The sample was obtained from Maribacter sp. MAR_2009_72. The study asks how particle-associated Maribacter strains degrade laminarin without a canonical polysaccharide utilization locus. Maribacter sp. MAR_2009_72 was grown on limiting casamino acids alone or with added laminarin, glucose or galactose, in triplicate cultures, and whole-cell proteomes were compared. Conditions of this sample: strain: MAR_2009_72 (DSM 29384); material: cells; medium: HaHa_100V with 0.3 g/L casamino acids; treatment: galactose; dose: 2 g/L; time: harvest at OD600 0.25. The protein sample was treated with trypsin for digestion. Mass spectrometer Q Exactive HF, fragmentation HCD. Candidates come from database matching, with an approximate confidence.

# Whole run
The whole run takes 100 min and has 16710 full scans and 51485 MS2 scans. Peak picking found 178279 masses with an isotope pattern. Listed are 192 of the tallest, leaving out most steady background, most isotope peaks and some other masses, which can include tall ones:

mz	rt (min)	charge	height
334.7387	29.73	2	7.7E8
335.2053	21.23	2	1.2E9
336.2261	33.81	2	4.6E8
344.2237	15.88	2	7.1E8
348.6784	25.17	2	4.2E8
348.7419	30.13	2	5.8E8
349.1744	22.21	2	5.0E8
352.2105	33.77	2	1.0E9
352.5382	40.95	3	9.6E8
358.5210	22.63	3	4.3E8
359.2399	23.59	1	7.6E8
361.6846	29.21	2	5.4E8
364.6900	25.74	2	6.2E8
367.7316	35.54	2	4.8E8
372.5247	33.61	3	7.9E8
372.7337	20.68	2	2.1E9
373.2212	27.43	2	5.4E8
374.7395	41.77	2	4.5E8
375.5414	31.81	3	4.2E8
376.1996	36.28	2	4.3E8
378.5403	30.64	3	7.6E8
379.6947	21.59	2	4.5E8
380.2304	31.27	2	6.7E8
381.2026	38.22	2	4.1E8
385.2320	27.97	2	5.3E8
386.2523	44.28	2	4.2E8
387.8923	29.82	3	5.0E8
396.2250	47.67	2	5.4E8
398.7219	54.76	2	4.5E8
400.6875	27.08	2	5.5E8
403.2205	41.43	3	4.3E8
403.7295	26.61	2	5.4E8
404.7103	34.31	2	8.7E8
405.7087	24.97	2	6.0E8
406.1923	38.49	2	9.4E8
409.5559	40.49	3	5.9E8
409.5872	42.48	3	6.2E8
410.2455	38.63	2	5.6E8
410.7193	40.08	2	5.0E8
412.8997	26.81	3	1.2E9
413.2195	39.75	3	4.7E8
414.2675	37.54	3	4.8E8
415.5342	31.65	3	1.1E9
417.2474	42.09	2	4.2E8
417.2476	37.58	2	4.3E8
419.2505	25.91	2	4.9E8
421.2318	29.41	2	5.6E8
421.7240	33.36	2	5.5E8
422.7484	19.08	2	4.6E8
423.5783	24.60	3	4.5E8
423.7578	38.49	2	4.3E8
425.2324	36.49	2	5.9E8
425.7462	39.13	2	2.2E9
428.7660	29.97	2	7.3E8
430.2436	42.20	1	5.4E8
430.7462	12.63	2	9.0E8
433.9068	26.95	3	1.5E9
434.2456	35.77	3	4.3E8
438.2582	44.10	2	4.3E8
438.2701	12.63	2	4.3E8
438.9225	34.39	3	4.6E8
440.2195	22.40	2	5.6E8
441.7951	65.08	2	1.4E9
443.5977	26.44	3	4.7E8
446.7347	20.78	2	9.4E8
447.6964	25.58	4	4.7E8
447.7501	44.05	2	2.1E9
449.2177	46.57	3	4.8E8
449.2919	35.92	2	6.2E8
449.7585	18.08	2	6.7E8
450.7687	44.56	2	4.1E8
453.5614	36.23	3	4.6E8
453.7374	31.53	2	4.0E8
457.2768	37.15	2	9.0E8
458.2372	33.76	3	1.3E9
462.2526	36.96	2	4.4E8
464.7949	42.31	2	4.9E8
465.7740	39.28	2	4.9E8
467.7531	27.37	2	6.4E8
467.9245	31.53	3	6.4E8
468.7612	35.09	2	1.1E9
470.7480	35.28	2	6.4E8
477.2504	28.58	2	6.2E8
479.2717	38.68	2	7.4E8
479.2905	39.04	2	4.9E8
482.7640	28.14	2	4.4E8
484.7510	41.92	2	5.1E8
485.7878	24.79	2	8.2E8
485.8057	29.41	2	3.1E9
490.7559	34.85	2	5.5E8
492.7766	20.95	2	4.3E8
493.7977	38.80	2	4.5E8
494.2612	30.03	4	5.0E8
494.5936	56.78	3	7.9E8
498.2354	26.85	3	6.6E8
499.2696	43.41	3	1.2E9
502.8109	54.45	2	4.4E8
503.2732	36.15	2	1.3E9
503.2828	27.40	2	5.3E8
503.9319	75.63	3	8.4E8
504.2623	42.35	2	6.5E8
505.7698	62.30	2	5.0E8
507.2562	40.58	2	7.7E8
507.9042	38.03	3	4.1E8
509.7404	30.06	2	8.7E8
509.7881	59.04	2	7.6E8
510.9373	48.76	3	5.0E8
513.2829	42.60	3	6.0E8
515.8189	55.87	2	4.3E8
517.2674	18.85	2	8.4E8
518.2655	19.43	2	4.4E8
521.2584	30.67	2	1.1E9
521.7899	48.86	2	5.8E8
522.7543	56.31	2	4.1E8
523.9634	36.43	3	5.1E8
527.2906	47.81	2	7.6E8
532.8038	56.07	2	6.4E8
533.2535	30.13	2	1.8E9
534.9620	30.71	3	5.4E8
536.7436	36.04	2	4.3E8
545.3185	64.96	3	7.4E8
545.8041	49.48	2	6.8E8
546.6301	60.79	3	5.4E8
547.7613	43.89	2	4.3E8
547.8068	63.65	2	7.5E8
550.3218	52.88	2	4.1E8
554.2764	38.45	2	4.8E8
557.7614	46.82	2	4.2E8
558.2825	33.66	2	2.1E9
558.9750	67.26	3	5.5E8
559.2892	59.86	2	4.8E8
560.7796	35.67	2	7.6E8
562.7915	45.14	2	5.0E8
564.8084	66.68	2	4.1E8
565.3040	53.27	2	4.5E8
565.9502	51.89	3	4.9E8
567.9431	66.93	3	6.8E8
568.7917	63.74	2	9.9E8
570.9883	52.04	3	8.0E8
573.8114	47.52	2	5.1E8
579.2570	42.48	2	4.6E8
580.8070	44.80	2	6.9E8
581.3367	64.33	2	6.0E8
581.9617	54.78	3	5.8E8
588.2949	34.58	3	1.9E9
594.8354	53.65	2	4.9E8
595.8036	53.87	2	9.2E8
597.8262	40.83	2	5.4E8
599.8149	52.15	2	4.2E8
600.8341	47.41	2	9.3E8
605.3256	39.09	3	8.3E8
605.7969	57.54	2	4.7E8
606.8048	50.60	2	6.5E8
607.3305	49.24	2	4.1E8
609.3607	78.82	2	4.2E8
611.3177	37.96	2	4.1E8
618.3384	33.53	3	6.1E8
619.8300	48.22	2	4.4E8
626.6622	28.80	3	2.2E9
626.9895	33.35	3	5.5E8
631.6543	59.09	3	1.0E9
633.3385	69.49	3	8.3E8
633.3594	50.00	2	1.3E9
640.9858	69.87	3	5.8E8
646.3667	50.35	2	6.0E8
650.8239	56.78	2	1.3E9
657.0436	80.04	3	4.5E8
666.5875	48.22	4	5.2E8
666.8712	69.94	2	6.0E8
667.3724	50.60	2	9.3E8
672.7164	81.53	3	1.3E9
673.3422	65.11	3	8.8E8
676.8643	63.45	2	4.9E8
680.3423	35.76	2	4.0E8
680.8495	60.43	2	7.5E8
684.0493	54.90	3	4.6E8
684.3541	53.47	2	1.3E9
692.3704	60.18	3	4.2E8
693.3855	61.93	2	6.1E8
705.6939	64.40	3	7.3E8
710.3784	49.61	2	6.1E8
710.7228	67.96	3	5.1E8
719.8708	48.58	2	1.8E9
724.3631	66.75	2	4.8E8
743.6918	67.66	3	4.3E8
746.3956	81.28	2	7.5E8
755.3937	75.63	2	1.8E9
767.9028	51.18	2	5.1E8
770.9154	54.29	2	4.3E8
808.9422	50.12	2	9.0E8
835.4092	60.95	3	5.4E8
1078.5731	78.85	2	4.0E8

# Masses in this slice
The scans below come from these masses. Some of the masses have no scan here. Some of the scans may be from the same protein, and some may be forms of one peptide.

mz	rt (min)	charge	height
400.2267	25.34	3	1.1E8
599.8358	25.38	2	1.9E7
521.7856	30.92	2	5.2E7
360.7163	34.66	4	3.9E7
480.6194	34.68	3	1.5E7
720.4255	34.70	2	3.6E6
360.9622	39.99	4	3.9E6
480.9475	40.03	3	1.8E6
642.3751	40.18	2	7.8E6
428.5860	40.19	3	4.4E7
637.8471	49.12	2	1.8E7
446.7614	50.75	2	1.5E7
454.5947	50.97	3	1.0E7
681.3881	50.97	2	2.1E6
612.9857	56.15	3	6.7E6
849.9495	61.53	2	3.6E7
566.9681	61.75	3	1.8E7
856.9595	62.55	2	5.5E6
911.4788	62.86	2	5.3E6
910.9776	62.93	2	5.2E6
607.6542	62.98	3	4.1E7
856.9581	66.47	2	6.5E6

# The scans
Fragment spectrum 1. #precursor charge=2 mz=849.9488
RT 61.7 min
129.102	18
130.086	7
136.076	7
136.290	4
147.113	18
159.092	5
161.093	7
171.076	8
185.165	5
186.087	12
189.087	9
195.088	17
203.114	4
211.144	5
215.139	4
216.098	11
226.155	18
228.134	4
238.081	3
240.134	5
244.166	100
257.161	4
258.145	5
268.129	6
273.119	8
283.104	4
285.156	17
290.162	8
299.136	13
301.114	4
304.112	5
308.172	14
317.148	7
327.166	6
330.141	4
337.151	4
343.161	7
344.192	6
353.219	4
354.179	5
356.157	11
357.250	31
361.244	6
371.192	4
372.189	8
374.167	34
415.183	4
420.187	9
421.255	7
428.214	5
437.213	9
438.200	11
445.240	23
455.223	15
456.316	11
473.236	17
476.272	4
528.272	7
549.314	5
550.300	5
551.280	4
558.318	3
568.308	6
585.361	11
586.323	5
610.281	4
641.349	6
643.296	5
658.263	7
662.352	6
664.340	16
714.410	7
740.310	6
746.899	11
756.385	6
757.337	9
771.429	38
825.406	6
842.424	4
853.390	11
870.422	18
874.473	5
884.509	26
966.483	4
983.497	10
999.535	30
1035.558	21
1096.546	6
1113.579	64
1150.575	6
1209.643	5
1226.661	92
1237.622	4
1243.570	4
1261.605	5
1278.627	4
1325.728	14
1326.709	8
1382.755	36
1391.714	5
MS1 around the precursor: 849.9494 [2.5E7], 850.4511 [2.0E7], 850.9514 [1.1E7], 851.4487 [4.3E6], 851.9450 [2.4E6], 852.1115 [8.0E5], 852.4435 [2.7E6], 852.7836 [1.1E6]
Top hit: TSQGVLNDLGEEVLPK (confidence 99%)
Peak identities:
mz,ion
129.10,y1-H2O
130.09,y1-NH3
147.11,y1
161.09,a2
171.08,b2-H2O
186.09,int. QG
189.09,b2
211.14,int. LP
216.10,int. SQ
226.16,y2-H2O
228.13,int. LN
244.17,y2
273.12,int. SQG
285.16,int. QGV
299.14,b3-H2O
317.15,b3
343.16,int. LND
356.16,b4-H2O
357.25,y3
372.19,int. SQGV
374.17,b4
415.18,int. DLGE
445.24,a5
455.22,b5-H2O
456.32,y4
473.24,b5
568.31,b6-H2O
585.36,y5
586.32,b6
714.41,y6
746.90,y14-H2O(2+)
771.43,y7
884.51,y8
999.54,y9
1113.58,y10
1209.64,y11-NH3
1226.66,y11
1243.57,b12
1325.73,y12
1382.76,y13

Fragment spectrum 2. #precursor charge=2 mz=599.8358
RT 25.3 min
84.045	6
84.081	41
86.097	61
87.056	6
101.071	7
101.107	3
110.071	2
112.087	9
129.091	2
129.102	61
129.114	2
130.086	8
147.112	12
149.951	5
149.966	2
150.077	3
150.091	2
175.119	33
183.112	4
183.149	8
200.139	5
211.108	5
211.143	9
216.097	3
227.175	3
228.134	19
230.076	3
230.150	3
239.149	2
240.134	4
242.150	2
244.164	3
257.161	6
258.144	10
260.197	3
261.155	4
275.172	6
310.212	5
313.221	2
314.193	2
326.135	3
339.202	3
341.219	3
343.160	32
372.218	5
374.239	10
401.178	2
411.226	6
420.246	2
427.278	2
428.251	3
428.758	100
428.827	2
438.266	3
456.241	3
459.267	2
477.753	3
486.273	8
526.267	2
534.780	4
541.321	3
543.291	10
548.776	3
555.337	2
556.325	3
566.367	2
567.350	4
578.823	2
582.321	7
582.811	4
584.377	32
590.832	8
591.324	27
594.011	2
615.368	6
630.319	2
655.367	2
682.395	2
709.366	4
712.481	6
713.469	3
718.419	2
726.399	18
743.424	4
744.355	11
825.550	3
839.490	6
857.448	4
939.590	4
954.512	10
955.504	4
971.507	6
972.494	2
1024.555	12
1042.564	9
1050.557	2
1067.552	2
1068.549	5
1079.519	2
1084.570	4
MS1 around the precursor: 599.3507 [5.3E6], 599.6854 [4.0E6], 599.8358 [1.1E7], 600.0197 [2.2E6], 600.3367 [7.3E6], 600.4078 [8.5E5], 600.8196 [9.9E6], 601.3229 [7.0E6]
Top hit: LNDLQGNLRR (confidence 99%)
Peak identities:
mz,ion
84.05,imm(Q-NH3)
86.10,imm(L/I)
87.06,imm(N)
101.07,imm(Q)
112.09,imm(R-NH3)
129.11,imm(R)
175.12,y1
200.14,a2
211.11,b2-NH3
228.13,b2
230.08,int. ND
242.15,int. LQ
314.19,y2-NH3
326.14,b3-NH3
343.16,b3
372.22,y6(2+)
420.25,y7-NH3(2+)
427.28,y3-NH3
428.25,a4
428.76,y7(2+)
456.24,b4
477.75,y8-NH3(2+)
486.27,y8(2+)
534.78,y9-NH3(2+)
541.32,y4-NH3
543.29,y9(2+)
590.83,parent-H2O(2+)
591.32,parent-NH3(2+)
615.37,y5
726.40,y6-NH3
743.42,y6
839.49,y7-NH3
954.51,y8-NH3
1024.56,b9
1068.55,y9-NH3

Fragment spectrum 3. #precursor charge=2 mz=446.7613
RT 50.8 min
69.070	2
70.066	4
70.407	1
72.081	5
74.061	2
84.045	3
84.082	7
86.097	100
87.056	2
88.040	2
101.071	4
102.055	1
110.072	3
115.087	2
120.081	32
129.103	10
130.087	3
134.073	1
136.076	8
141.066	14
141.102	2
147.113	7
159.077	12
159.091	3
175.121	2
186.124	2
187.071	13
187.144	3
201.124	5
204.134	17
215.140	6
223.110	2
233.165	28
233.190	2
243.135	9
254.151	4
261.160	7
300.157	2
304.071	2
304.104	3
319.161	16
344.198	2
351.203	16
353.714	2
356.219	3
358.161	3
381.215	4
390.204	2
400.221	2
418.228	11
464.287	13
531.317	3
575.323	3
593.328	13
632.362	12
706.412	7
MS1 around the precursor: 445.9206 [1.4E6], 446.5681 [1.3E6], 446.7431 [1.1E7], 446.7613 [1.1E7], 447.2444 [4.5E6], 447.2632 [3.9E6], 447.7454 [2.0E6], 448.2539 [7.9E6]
Top hit: LFTIVN(deam)GK (confidence 50%) / LFTLVN(deam)GK (confidence 50%)
Peak identities for the leading candidate:
mz,ion
72.08,imm(V)
74.06,imm(T)
84.08,imm(K-NH3)
86.10,imm(L/I)
120.08,imm(F)
129.10,y1-H2O
130.09,y1-NH3
147.11,y1
186.12,y2-H2O
187.14,int. TI-CO
204.13,y2
215.14,int. TI
233.17,a2
261.16,b2
319.16,y3
344.20,b3-H2O
381.22,y7-H2O(2+)
400.22,y4-H2O
418.23,y4
531.32,y5
632.36,y6

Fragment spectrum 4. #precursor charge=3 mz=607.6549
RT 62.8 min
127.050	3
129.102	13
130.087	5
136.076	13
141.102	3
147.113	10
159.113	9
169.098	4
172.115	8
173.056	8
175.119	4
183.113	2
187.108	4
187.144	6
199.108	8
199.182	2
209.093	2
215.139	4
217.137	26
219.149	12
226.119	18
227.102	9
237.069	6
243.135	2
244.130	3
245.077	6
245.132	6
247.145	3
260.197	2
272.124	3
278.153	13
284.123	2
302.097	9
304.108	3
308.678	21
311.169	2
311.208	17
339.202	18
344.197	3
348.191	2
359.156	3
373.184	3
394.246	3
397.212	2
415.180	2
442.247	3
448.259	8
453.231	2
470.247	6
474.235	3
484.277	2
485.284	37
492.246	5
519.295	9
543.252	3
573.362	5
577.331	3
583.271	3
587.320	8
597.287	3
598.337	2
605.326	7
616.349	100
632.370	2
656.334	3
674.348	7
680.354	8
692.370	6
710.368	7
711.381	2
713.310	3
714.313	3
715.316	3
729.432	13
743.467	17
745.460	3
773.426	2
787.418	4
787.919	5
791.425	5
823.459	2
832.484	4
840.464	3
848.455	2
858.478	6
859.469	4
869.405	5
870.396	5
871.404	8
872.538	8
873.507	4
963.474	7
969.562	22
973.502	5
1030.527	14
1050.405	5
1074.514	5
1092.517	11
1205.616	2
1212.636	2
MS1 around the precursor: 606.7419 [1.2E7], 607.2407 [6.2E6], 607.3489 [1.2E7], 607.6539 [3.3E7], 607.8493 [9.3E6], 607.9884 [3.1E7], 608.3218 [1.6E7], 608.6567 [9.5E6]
Top hit: DKFTISVGDELPAGIMK (confidence 99%)
Peak identities:
mz,ion
129.10,y1-H2O
130.09,y1-NH3
141.10,int. PA-CO
147.11,y1
159.11,int. SV-CO
169.10,int. PA
173.06,int. GD
187.11,int. SV
187.14,int. TI-CO
215.14,int. TI
217.14,int. IM-CO
226.12,b2-H2O
227.10,b2-NH3
243.14,int. EL
244.13,b2
245.08,int. DE
245.13,int. IM
272.12,int. VGD
278.15,y2
302.10,int. GDE
308.68,y6(2+)
339.20,int. LPAG
359.16,int. SVGD
373.18,b3-H2O
415.18,int. GDEL
448.26,y4
470.25,int. PAGIM
474.24,b4-H2O
492.25,b4
519.30,y5
577.33,a5
587.32,b5-H2O
605.33,b5
616.35,y6
674.35,b6-H2O
692.37,b6
729.43,y7
773.43,b7-H2O
791.43,b7
840.46,y8-H2O
848.46,b8
858.48,y8
963.47,b9
973.50,y9
1030.53,y10
1074.51,b10-H2O
1092.52,b10
1205.62,b11
Probably co-isolated: FVTLFGGEHSISIGSIR (3+, m/z 607.33): y1 175.12, b2 247.15, b3 348.19, y6 632.37, y7 745.46, y8 832.48, y12 1212.64

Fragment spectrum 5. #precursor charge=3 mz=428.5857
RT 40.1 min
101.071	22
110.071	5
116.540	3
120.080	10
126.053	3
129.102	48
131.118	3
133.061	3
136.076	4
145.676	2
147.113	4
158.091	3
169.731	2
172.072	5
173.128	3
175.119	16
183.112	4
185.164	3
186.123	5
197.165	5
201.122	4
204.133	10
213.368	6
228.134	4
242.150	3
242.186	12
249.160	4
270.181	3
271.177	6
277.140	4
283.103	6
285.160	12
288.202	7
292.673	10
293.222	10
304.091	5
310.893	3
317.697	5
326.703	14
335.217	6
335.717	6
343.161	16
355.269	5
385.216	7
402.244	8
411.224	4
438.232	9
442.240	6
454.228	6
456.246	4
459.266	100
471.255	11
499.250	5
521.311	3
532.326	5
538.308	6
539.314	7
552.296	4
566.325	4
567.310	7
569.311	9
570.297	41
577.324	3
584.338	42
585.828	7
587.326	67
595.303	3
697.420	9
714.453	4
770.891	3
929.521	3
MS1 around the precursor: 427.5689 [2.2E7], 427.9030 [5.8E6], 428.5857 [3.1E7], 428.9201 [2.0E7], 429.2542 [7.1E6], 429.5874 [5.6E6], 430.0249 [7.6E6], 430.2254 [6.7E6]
Top hit: IKLNDLQGNLR (confidence 99%)
Peak identities:
mz,ion
101.07,imm(Q)
158.09,y1-NH3
172.07,int. GN
175.12,y1
228.13,int. LN
242.15,int. LQ
242.19,b2
271.18,y2-NH3
288.20,y2
292.67,b5(2+)
343.16,int. LND
355.27,b3
385.22,y3-NH3
402.24,y3
442.24,y4-NH3
456.25,int. LNDL
459.27,y4
471.26,int. KLND
566.33,b5-H2O
567.31,b5-NH3
570.30,y5-NH3
577.32,y10-NH3(2+)
584.34,b5
585.83,y10(2+)
587.33,y5
697.42,b6

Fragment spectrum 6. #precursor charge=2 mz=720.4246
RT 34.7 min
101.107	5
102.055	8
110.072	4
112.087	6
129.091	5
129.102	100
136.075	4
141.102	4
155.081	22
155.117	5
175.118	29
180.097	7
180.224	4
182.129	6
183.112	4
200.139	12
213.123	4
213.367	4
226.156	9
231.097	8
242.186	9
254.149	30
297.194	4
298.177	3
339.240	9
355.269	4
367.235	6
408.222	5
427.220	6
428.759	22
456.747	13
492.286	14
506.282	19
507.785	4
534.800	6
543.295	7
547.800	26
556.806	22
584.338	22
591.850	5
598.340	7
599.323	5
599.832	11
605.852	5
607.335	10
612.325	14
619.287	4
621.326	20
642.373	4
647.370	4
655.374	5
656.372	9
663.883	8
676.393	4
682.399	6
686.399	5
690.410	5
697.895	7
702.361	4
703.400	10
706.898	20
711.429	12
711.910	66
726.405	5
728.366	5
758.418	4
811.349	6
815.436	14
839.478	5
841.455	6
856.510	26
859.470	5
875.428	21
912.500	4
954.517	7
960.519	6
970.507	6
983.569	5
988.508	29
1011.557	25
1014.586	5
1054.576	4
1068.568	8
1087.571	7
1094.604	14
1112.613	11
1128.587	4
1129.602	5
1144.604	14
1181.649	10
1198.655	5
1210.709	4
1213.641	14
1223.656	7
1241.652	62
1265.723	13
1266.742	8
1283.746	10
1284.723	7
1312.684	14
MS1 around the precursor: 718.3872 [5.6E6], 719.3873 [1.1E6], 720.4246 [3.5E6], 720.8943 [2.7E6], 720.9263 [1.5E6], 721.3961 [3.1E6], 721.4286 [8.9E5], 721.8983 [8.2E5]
Relative to scan 5, the neutral mass is about 156.10 Da heavier. The peaks in common include that scan's b2, b3, b5 and y1. Moved by the same mass, divided by the ion's charge: that scan's y10(2+) to 663.88 (y11(2+) here).
Top hit: IKLNDLQGNLRR (confidence 90%)
Peak identities:
mz,ion
101.11,imm(K)
112.09,imm(R-NH3)
175.12,y1
242.19,b2
355.27,b3
428.76,y7(2+)
543.30,y9(2+)
584.34,b5
598.34,y5-NH3
599.83,y10(2+)
655.37,y11-NH3(2+)
663.88,y11(2+)
711.43,parent-H2O(2+)
711.91,parent-NH3(2+)
726.41,y6-NH3
839.48,y7-NH3
856.51,y7
954.52,y8-NH3
1181.65,y10-NH3
1198.66,y10
1265.72,b11

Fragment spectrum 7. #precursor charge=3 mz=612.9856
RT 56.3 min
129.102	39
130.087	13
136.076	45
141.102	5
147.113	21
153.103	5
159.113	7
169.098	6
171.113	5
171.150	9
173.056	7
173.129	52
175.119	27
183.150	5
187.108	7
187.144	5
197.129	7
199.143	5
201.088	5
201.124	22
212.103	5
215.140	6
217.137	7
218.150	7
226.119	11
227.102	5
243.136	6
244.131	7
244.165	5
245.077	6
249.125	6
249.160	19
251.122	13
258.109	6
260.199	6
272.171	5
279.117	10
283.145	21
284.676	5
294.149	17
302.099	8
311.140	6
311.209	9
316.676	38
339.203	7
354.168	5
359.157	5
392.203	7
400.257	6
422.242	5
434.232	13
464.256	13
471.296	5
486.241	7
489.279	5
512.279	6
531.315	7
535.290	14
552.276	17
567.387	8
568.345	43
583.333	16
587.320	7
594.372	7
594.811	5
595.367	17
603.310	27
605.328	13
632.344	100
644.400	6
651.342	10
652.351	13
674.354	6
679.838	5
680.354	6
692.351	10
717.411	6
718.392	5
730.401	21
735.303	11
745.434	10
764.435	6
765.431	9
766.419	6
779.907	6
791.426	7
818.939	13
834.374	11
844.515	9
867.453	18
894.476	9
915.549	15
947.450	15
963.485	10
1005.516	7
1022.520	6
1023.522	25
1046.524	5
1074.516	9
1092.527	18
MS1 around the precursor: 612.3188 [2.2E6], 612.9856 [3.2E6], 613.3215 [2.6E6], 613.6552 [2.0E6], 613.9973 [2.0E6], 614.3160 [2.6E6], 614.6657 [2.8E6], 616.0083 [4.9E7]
Relative to scan 4, this peptide measures about 15.99 Da heavier. Shared peaks include scan 4's b2, b5, b7, b9, b10 and y1. Moved by the same mass, divided by the ion's charge: that scan's y2 to 294.15, y4 to 464.26, y5 to 535.29, y6 to 632.34, y6(2+) to 316.68.
Top hit: DKFTISVGDELPAGIM(ox)K (confidence 99%)
Peak identities:
mz,ion
129.10,y1-H2O
130.09,y1-NH3
147.11,y1
226.12,b2-H2O
227.10,b2-NH3
244.13,b2
284.68,y6-CH4SO(2+)
294.15,y2
302.10,int. GDE
316.68,y6(2+)
339.20,int. LPAG
359.16,int. SVGD
400.26,y4-CH4SO
464.26,y4
471.30,y5-CH4SO
486.24,y9-H2O(2+)
535.29,y5
568.35,y6-CH4SO
587.32,b5-H2O
603.31,b11(2+)
605.33,b5
632.34,y6
674.35,b6-H2O
692.35,b6
745.43,y7
791.43,b7
963.49,b9
1046.52,y10
1074.52,b10-H2O
1092.53,b10

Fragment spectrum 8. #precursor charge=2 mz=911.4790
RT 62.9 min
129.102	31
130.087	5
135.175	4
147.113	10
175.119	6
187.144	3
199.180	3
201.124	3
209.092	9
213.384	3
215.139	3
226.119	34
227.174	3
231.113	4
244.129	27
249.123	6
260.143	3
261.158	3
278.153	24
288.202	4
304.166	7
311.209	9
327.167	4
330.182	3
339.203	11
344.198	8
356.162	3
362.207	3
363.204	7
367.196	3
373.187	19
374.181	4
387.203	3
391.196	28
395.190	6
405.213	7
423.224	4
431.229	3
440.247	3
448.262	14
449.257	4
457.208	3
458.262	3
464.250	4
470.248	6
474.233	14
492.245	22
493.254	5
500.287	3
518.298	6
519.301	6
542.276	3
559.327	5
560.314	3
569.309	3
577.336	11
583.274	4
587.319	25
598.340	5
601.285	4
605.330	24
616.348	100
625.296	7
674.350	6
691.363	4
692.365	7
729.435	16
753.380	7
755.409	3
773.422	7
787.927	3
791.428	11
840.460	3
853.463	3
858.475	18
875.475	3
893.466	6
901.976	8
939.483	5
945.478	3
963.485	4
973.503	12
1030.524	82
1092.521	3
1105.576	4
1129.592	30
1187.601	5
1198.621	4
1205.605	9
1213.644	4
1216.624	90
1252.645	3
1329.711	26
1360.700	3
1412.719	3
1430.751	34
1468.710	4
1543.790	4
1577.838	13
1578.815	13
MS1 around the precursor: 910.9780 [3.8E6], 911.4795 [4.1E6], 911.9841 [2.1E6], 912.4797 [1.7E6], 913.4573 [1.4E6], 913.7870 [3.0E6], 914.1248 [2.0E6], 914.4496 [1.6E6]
Top hit: DKFTISVGDELPAGIMK selected as M+1 (confidence 99%)
Peak identities:
mz,ion
129.10,y1-H2O
130.09,y1-NH3
147.11,y1
187.14,int. TI-CO
201.12,int. IS
215.14,int. TI
226.12,b2-H2O
231.11,int. FT-H2O
244.13,b2
249.12,int. FT
260.14,y2-H2O
278.15,y2
339.20,int. LPAG
344.20,int. FTI-H2O
362.21,int. FTI
363.20,a3
373.19,b3-H2O
391.20,b3
431.23,y4-NH3
448.26,y4
464.25,a4
474.23,b4-H2O
492.25,b4
519.30,y5
577.34,a5
587.32,b5-H2O
605.33,b5
616.35,y6
674.35,b6-H2O
692.37,b6
729.44,y7
773.42,b7-H2O
791.43,b7
840.46,y8-H2O
853.46,y16(2+)
858.48,y8
901.98,parent-H2O(2+)
963.49,b9
973.50,y9
1030.52,y10
1092.52,b10
1129.59,y11
1187.60,b11-H2O
1198.62,y12-H2O
1205.61,b11
1216.62,y12
1329.71,y13
1430.75,y14
1543.79,b15
1577.84,y15

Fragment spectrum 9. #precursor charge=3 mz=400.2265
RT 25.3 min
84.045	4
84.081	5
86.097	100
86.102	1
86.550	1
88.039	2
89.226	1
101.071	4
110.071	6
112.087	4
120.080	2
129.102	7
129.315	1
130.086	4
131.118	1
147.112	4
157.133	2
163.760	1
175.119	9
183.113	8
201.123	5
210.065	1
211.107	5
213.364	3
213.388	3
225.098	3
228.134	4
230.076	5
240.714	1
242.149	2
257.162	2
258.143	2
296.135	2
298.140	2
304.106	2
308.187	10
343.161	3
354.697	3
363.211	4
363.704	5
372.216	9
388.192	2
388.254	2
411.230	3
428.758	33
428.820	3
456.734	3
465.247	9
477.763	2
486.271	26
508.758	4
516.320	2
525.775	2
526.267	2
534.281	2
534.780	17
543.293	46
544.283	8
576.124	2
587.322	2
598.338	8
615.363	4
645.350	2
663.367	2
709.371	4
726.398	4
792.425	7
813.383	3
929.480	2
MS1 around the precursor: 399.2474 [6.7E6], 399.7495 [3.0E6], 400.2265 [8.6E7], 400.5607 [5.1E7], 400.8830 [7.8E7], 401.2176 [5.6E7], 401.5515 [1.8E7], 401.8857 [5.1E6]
Same neutral mass as scan 2, at another charge and at about the same time. The peaks in common include scan 2's b2, b3, y1, y5, y6(2+), y7(2+), y8(2+) and y9(2+).
Top hit: LNDLQGNLRR (confidence 99%)
Peak identities:
mz,ion
84.05,imm(Q-NH3)
86.10,imm(L/I)
88.04,imm(D)
101.07,imm(Q)
112.09,imm(R-NH3)
175.12,y1
211.11,b2-NH3
228.13,b2
230.08,int. ND
242.15,int. LQ
308.19,y5(2+)
343.16,b3
363.70,y6-NH3(2+)
372.22,y6(2+)
428.76,y7(2+)
477.76,y8-NH3(2+)
486.27,y8(2+)
534.78,y9-NH3(2+)
543.29,y9(2+)
598.34,y5-NH3
615.36,y5
726.40,y6-NH3

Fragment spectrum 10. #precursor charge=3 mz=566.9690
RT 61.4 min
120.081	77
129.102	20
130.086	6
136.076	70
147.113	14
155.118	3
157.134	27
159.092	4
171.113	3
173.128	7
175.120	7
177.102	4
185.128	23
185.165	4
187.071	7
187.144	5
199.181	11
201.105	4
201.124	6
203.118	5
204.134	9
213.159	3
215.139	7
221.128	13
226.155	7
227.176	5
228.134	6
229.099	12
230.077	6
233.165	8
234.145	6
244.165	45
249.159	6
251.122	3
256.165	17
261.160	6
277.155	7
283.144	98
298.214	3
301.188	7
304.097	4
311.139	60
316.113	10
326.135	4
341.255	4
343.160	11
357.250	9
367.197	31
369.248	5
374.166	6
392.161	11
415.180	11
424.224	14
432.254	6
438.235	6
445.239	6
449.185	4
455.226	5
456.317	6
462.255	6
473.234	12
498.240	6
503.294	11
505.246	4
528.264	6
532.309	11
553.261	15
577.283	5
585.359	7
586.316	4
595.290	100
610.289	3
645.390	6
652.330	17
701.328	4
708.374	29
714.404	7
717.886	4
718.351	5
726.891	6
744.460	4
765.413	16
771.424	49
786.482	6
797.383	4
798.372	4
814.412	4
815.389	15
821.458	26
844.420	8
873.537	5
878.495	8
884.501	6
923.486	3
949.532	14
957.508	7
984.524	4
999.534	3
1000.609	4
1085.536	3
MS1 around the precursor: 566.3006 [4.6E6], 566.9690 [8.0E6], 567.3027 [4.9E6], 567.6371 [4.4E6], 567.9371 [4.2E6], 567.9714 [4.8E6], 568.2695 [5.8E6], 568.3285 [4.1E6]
The same neutral mass as scan 1, at another charge and at about the same time. Shared peaks include scan 1's y2, y3, y4, y5, y6, y7, y8 and y9.
Top hit: TSQGVLNDLGEEVLPK (confidence 99%)
Peak identities:
mz,ion
129.10,y1-H2O
130.09,y1-NH3
147.11,y1
226.16,y2-H2O
244.17,y2
357.25,y3
374.17,b4
445.24,a5
455.23,b5-H2O
456.32,y4
473.23,b5
585.36,y5
586.32,b6
714.40,y6
771.42,y7
797.38,b8-H2O
815.39,b8
884.50,y8
999.53,y9
Probably co-isolated: FYIIPMYGK (2+, m/z 566.30): y2 204.13, b2 311.14, y3 367.20, b3 424.22, y4 498.24, y5 595.29, y6 708.37, y7 821.46, y8 984.52

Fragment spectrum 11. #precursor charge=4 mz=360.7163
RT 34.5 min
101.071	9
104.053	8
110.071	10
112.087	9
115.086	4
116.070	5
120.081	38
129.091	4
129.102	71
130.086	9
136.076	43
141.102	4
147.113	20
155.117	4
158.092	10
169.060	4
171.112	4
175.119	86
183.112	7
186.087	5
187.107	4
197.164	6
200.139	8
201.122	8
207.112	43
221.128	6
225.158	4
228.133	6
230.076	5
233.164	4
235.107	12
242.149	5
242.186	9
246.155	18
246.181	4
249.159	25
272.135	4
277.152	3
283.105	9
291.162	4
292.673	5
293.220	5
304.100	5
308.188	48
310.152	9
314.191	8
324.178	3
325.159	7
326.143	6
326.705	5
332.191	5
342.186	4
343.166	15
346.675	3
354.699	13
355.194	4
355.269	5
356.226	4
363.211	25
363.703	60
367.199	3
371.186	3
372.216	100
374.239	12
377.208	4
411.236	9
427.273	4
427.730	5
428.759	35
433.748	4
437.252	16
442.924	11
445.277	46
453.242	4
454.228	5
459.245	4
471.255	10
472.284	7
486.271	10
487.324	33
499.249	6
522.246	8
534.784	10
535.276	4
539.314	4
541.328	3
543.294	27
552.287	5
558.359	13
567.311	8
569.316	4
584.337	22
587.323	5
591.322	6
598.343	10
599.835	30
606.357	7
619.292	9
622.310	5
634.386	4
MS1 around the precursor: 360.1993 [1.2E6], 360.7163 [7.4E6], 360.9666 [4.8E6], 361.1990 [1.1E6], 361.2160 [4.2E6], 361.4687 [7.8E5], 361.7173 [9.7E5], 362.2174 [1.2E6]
The same neutral mass as scan 6, at another charge and at about the same time. Recurring here: scan 6's b2, b3, b5, y1, y7(2+), y9(2+) and y10(2+).
Top hit: IKLNDLQGNLRR (confidence 99%)
Peak identities:
mz,ion
101.07,imm(Q)
112.09,imm(R-NH3)
158.09,y1-NH3
175.12,y1
225.16,b2-NH3
242.19,b2
292.67,b5(2+)
308.19,y5(2+)
314.19,y2-NH3
355.27,b3
356.23,int. KLN
363.70,y6-NH3(2+)
372.22,y6(2+)
427.27,y3-NH3
428.76,y7(2+)
442.92,y11(3+)
471.26,int. KLND
486.27,y8(2+)
534.78,y9-NH3(2+)
543.29,y9(2+)
567.31,b5-NH3
584.34,b5
591.32,y10-NH3(2+)
598.34,y5-NH3
599.84,y10(2+)

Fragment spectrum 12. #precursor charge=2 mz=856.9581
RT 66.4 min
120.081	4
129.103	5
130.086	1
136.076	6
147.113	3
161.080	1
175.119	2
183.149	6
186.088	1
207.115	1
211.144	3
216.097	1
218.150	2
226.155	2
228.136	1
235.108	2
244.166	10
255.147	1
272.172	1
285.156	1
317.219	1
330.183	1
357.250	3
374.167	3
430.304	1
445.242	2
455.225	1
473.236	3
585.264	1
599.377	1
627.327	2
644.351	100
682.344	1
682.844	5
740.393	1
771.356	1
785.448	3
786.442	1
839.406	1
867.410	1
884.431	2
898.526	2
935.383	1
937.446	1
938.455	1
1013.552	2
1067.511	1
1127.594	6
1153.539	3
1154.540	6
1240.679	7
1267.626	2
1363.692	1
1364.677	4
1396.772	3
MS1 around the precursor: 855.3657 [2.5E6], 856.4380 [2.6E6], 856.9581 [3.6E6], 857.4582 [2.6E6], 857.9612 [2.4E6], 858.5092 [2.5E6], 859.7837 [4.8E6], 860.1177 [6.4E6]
Compared with scan 10, the neutral mass is about 14.02 Da heavier. Recurring here: scan 10's b4, b5, y1, y2 and y3. Moved by the same mass: that scan's y5 to 599.38, y7 to 785.45, y8 to 898.53, y9 to 1013.55.
Top hit: TSQGVLNDLGEE(me)VLPK (confidence 85%)
Peak identities:
mz,ion
129.10,y1-H2O
130.09,y1-NH3
147.11,y1
226.16,y2-H2O
244.17,y2
285.16,int. QGV
357.25,y3
374.17,b4
445.24,a5
455.23,b5-H2O
473.24,b5
599.38,y5
785.45,y7
898.53,y8
1013.55,y9
1127.59,y10
1240.68,y11
1396.77,y13

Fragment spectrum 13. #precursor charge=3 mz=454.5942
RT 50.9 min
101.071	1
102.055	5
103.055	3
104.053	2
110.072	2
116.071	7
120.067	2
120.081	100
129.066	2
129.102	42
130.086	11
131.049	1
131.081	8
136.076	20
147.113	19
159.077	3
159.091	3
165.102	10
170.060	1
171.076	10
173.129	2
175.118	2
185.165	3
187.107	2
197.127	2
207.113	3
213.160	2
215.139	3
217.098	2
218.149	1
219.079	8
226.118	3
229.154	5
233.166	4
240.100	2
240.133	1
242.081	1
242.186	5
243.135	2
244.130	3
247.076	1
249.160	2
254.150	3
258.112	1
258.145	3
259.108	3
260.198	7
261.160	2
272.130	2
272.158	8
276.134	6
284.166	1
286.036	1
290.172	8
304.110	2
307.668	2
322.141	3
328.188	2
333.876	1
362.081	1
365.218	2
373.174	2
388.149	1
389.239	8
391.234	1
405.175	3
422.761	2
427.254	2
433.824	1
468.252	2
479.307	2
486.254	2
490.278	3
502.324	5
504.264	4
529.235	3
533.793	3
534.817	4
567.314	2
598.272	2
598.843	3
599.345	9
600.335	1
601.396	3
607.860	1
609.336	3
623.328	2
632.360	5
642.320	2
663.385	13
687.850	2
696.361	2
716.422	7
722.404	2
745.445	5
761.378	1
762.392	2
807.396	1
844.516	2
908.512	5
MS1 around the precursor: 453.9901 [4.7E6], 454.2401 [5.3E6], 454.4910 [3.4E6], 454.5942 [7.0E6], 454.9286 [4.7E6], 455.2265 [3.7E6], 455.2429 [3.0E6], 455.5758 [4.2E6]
Top hit: FQELKDILVEK (confidence 98%)
Peak identities:
mz,ion
101.07,imm(Q)
102.06,imm(E)
120.08,imm(F)
129.10,y1-H2O
130.09,y1-NH3
147.11,y1
258.15,y2-H2O
259.11,b2-NH3
276.13,b2
388.15,b3-NH3
405.18,b3
422.76,y7(2+)
479.31,y8(2+)
486.25,int. ELKD
534.82,b9-H2O(2+)
598.84,y10-H2O(2+)
599.35,y10-NH3(2+)
601.40,y5
607.86,y10(2+)
716.42,y6
761.38,b6
844.52,y7
Probably co-isolated: IKDNEFSAYLKDELK (4+, m/z 453.99): b2 242.19, y2 260.20, y3 389.24, y4 504.26, y5 632.36, y6 745.45, y7 908.51

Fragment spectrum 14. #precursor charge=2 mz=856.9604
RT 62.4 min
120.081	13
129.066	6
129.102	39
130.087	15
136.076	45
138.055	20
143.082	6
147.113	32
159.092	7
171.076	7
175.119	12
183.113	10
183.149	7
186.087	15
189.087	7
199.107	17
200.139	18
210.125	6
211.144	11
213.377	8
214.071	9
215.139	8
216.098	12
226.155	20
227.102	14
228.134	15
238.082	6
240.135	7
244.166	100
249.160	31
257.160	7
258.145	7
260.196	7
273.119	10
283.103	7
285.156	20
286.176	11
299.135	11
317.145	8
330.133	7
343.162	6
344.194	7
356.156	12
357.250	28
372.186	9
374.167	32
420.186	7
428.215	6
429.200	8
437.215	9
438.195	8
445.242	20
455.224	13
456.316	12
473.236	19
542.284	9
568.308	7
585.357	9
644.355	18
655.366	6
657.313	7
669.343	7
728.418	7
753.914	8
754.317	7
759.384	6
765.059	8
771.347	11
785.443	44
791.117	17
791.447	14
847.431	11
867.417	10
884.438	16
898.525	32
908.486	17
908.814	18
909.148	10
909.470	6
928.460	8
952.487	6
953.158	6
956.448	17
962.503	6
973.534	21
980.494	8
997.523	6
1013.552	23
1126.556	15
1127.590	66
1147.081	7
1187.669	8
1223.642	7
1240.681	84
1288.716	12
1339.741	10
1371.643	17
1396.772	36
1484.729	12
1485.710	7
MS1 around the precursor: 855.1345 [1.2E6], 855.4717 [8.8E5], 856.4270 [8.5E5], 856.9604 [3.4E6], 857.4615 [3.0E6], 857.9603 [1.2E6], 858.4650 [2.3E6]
The same precursor as scan 12, but 4 min earlier. A modification may sit on another residue here, which would move the fragments between the two sites. Recurring here: that scan's y2, y3, y7, y8, y9, y10, y11 and y13.
Top hit: TSQGVLNDLGE(me)EVLPK (confidence 80%) / TSQGVLNDLGEE(me)VLPK (confidence 10%)
Peak identities for the leading candidate:
mz,ion
129.10,y1-H2O
130.09,y1-NH3
147.11,y1
171.08,b2-H2O
183.15,int. LP-CO
186.09,int. QG
189.09,b2
200.14,int. LN-CO
211.14,int. LP
216.10,int. SQ
226.16,y2-H2O
228.13,int. LN
244.17,y2
273.12,int. SQG
285.16,int. QGV
299.14,b3-H2O
317.15,b3
343.16,int. LND
356.16,b4-H2O
357.25,y3
372.19,int. SQGV
374.17,b4
429.20,int. DLGE(me)
445.24,a5
455.22,b5-H2O
456.32,y4
473.24,b5
568.31,b6-H2O
585.36,y5
728.42,y6
753.91,y14-H2O(2+)
785.44,y7
898.53,y8
1013.55,y9
1127.59,y10
1223.64,y11-NH3
1240.68,y11
1339.74,y12
1396.77,y13

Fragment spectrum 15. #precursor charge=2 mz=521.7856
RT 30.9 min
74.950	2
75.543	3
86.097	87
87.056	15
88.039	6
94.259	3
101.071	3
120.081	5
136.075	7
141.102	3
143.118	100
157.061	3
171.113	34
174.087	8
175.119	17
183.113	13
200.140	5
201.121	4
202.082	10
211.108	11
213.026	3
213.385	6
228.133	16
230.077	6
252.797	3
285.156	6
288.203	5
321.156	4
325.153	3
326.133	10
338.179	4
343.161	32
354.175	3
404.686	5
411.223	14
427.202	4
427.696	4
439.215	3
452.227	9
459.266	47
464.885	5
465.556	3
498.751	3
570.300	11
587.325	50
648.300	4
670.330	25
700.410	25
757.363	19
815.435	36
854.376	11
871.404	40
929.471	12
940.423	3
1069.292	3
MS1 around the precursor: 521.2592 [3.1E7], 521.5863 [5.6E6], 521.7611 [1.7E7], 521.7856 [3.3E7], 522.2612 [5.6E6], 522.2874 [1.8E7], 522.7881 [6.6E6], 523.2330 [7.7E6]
Relative to scan 2, this peptide measures about 156.10 Da lighter. The peaks in common include scan 2's b2, b3 and y1. Shifted by that mass: that scan's y5 to 459.27 (y4 here), y6 to 587.33 (y5 here).
Top hit: LNDLQGNLR (confidence 99%)
Peak identities:
mz,ion
86.10,imm(L/I)
87.06,imm(N)
88.04,imm(D)
101.07,imm(Q)
175.12,y1
200.14,a2
202.08,int. ND-CO
211.11,b2-NH3
228.13,b2
230.08,int. ND
285.16,int. GNL
288.20,y2
325.15,b3-H2O
326.13,b3-NH3
343.16,b3
439.22,b4-NH3
459.27,y4
570.30,y5-NH3
587.33,y5
700.41,y6
815.44,y7
929.47,y8

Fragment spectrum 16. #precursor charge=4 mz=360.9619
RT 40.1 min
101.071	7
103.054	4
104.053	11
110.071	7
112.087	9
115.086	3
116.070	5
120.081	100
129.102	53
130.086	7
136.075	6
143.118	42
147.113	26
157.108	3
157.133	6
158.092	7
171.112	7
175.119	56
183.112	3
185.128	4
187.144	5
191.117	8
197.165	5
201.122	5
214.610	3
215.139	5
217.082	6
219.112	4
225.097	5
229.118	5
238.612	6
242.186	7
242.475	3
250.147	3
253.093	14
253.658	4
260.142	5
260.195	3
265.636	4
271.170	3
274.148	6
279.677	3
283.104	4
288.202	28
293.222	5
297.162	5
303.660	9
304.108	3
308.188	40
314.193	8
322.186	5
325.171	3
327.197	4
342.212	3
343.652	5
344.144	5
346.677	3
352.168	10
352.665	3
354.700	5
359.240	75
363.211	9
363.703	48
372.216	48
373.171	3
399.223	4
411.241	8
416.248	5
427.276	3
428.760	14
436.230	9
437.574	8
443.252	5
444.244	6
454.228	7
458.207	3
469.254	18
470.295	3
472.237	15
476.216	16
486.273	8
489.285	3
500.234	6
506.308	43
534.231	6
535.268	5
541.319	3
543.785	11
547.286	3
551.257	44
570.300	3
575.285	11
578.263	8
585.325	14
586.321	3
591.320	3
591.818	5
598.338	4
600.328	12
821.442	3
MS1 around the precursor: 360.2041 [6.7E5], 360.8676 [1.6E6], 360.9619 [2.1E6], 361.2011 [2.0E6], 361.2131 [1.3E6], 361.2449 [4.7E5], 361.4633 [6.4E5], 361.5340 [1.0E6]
Compared with scan 11, the neutral mass is about 0.98 Da heavier. Recurring here: that scan's b2, y1, y5(2+), y6(2+), y7(2+) and y8(2+). Shifted by that mass, divided by the ion's charge: scan 11's b5 to 585.33, y9(2+) to 543.79, y10(2+) to 600.33, y11(3+) to 443.25.
Top hit: IKLN(deam)DLQGNLRR (confidence 99%)
Peak identities:
mz,ion
101.07,imm(Q)
112.09,imm(R-NH3)
157.11,y1-H2O
158.09,y1-NH3
175.12,y1
242.19,b2
279.68,y4(2+)
308.19,y5(2+)
314.19,y2-NH3
344.14,int. LN(deam)D
363.70,y6-NH3(2+)
372.22,y6(2+)
427.28,y3-NH3
428.76,y7(2+)
443.25,y11(3+)
470.30,b4
472.24,int. KLN(deam)D
486.27,y8(2+)
535.27,y9-NH3(2+)
541.32,y4-NH3
543.79,y9(2+)
585.33,b5
591.32,y10-H2O(2+)
591.82,y10-NH3(2+)
598.34,y5-NH3
600.33,y10(2+)

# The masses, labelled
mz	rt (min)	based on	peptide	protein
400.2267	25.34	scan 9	LNDLQGNLRR	rpoB
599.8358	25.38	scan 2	LNDLQGNLRR	rpoB
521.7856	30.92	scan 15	LNDLQGNLR	rpoB
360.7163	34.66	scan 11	IKLNDLQGNLRR	rpoB
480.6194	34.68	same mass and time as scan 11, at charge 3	IKLNDLQGNLRR	rpoB
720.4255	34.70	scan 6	IKLNDLQGNLRR	rpoB
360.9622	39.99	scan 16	IKLN(deam)DLQGNLRR	rpoB
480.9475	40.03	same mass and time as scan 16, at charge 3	IKLN(deam)DLQGNLRR	rpoB
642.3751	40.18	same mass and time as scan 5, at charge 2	IKLNDLQGNLR	rpoB
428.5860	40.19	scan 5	IKLNDLQGNLR	rpoB
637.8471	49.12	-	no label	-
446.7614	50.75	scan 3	LFTIVN(deam)GK (I or L uncertain)	rpoB
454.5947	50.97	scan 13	FQELKDILVEK	rpoB
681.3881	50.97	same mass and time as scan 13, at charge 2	FQELKDILVEK	rpoB
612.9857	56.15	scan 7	DKFTISVGDELPAGIM(ox)K	rpoB
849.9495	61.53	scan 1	TSQGVLNDLGEEVLPK	rpoB
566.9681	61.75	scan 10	TSQGVLNDLGEEVLPK	rpoB
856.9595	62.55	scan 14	TSQGVLNDLGE(me)EVLPK (site uncertain)	rpoB
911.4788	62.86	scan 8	DKFTISVGDELPAGIMK selected as M+1	rpoB
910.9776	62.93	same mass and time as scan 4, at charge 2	DKFTISVGDELPAGIMK	rpoB
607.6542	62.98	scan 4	DKFTISVGDELPAGIMK	rpoB
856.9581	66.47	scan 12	TSQGVLNDLGEE(me)VLPK	rpoB

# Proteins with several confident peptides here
- Scans 1, 2, 3, 4, 5, 6, 7, 8, 9, 10, 11, 12, 13, 14, 15 and 16: 8 peptides of DNA-directed RNA polymerase subunit beta (rpoB, A0ABY0U2M5, Maribacter dokdonensis). These scans cover residues 926-960 and 1002-1030 of its 1269 residues.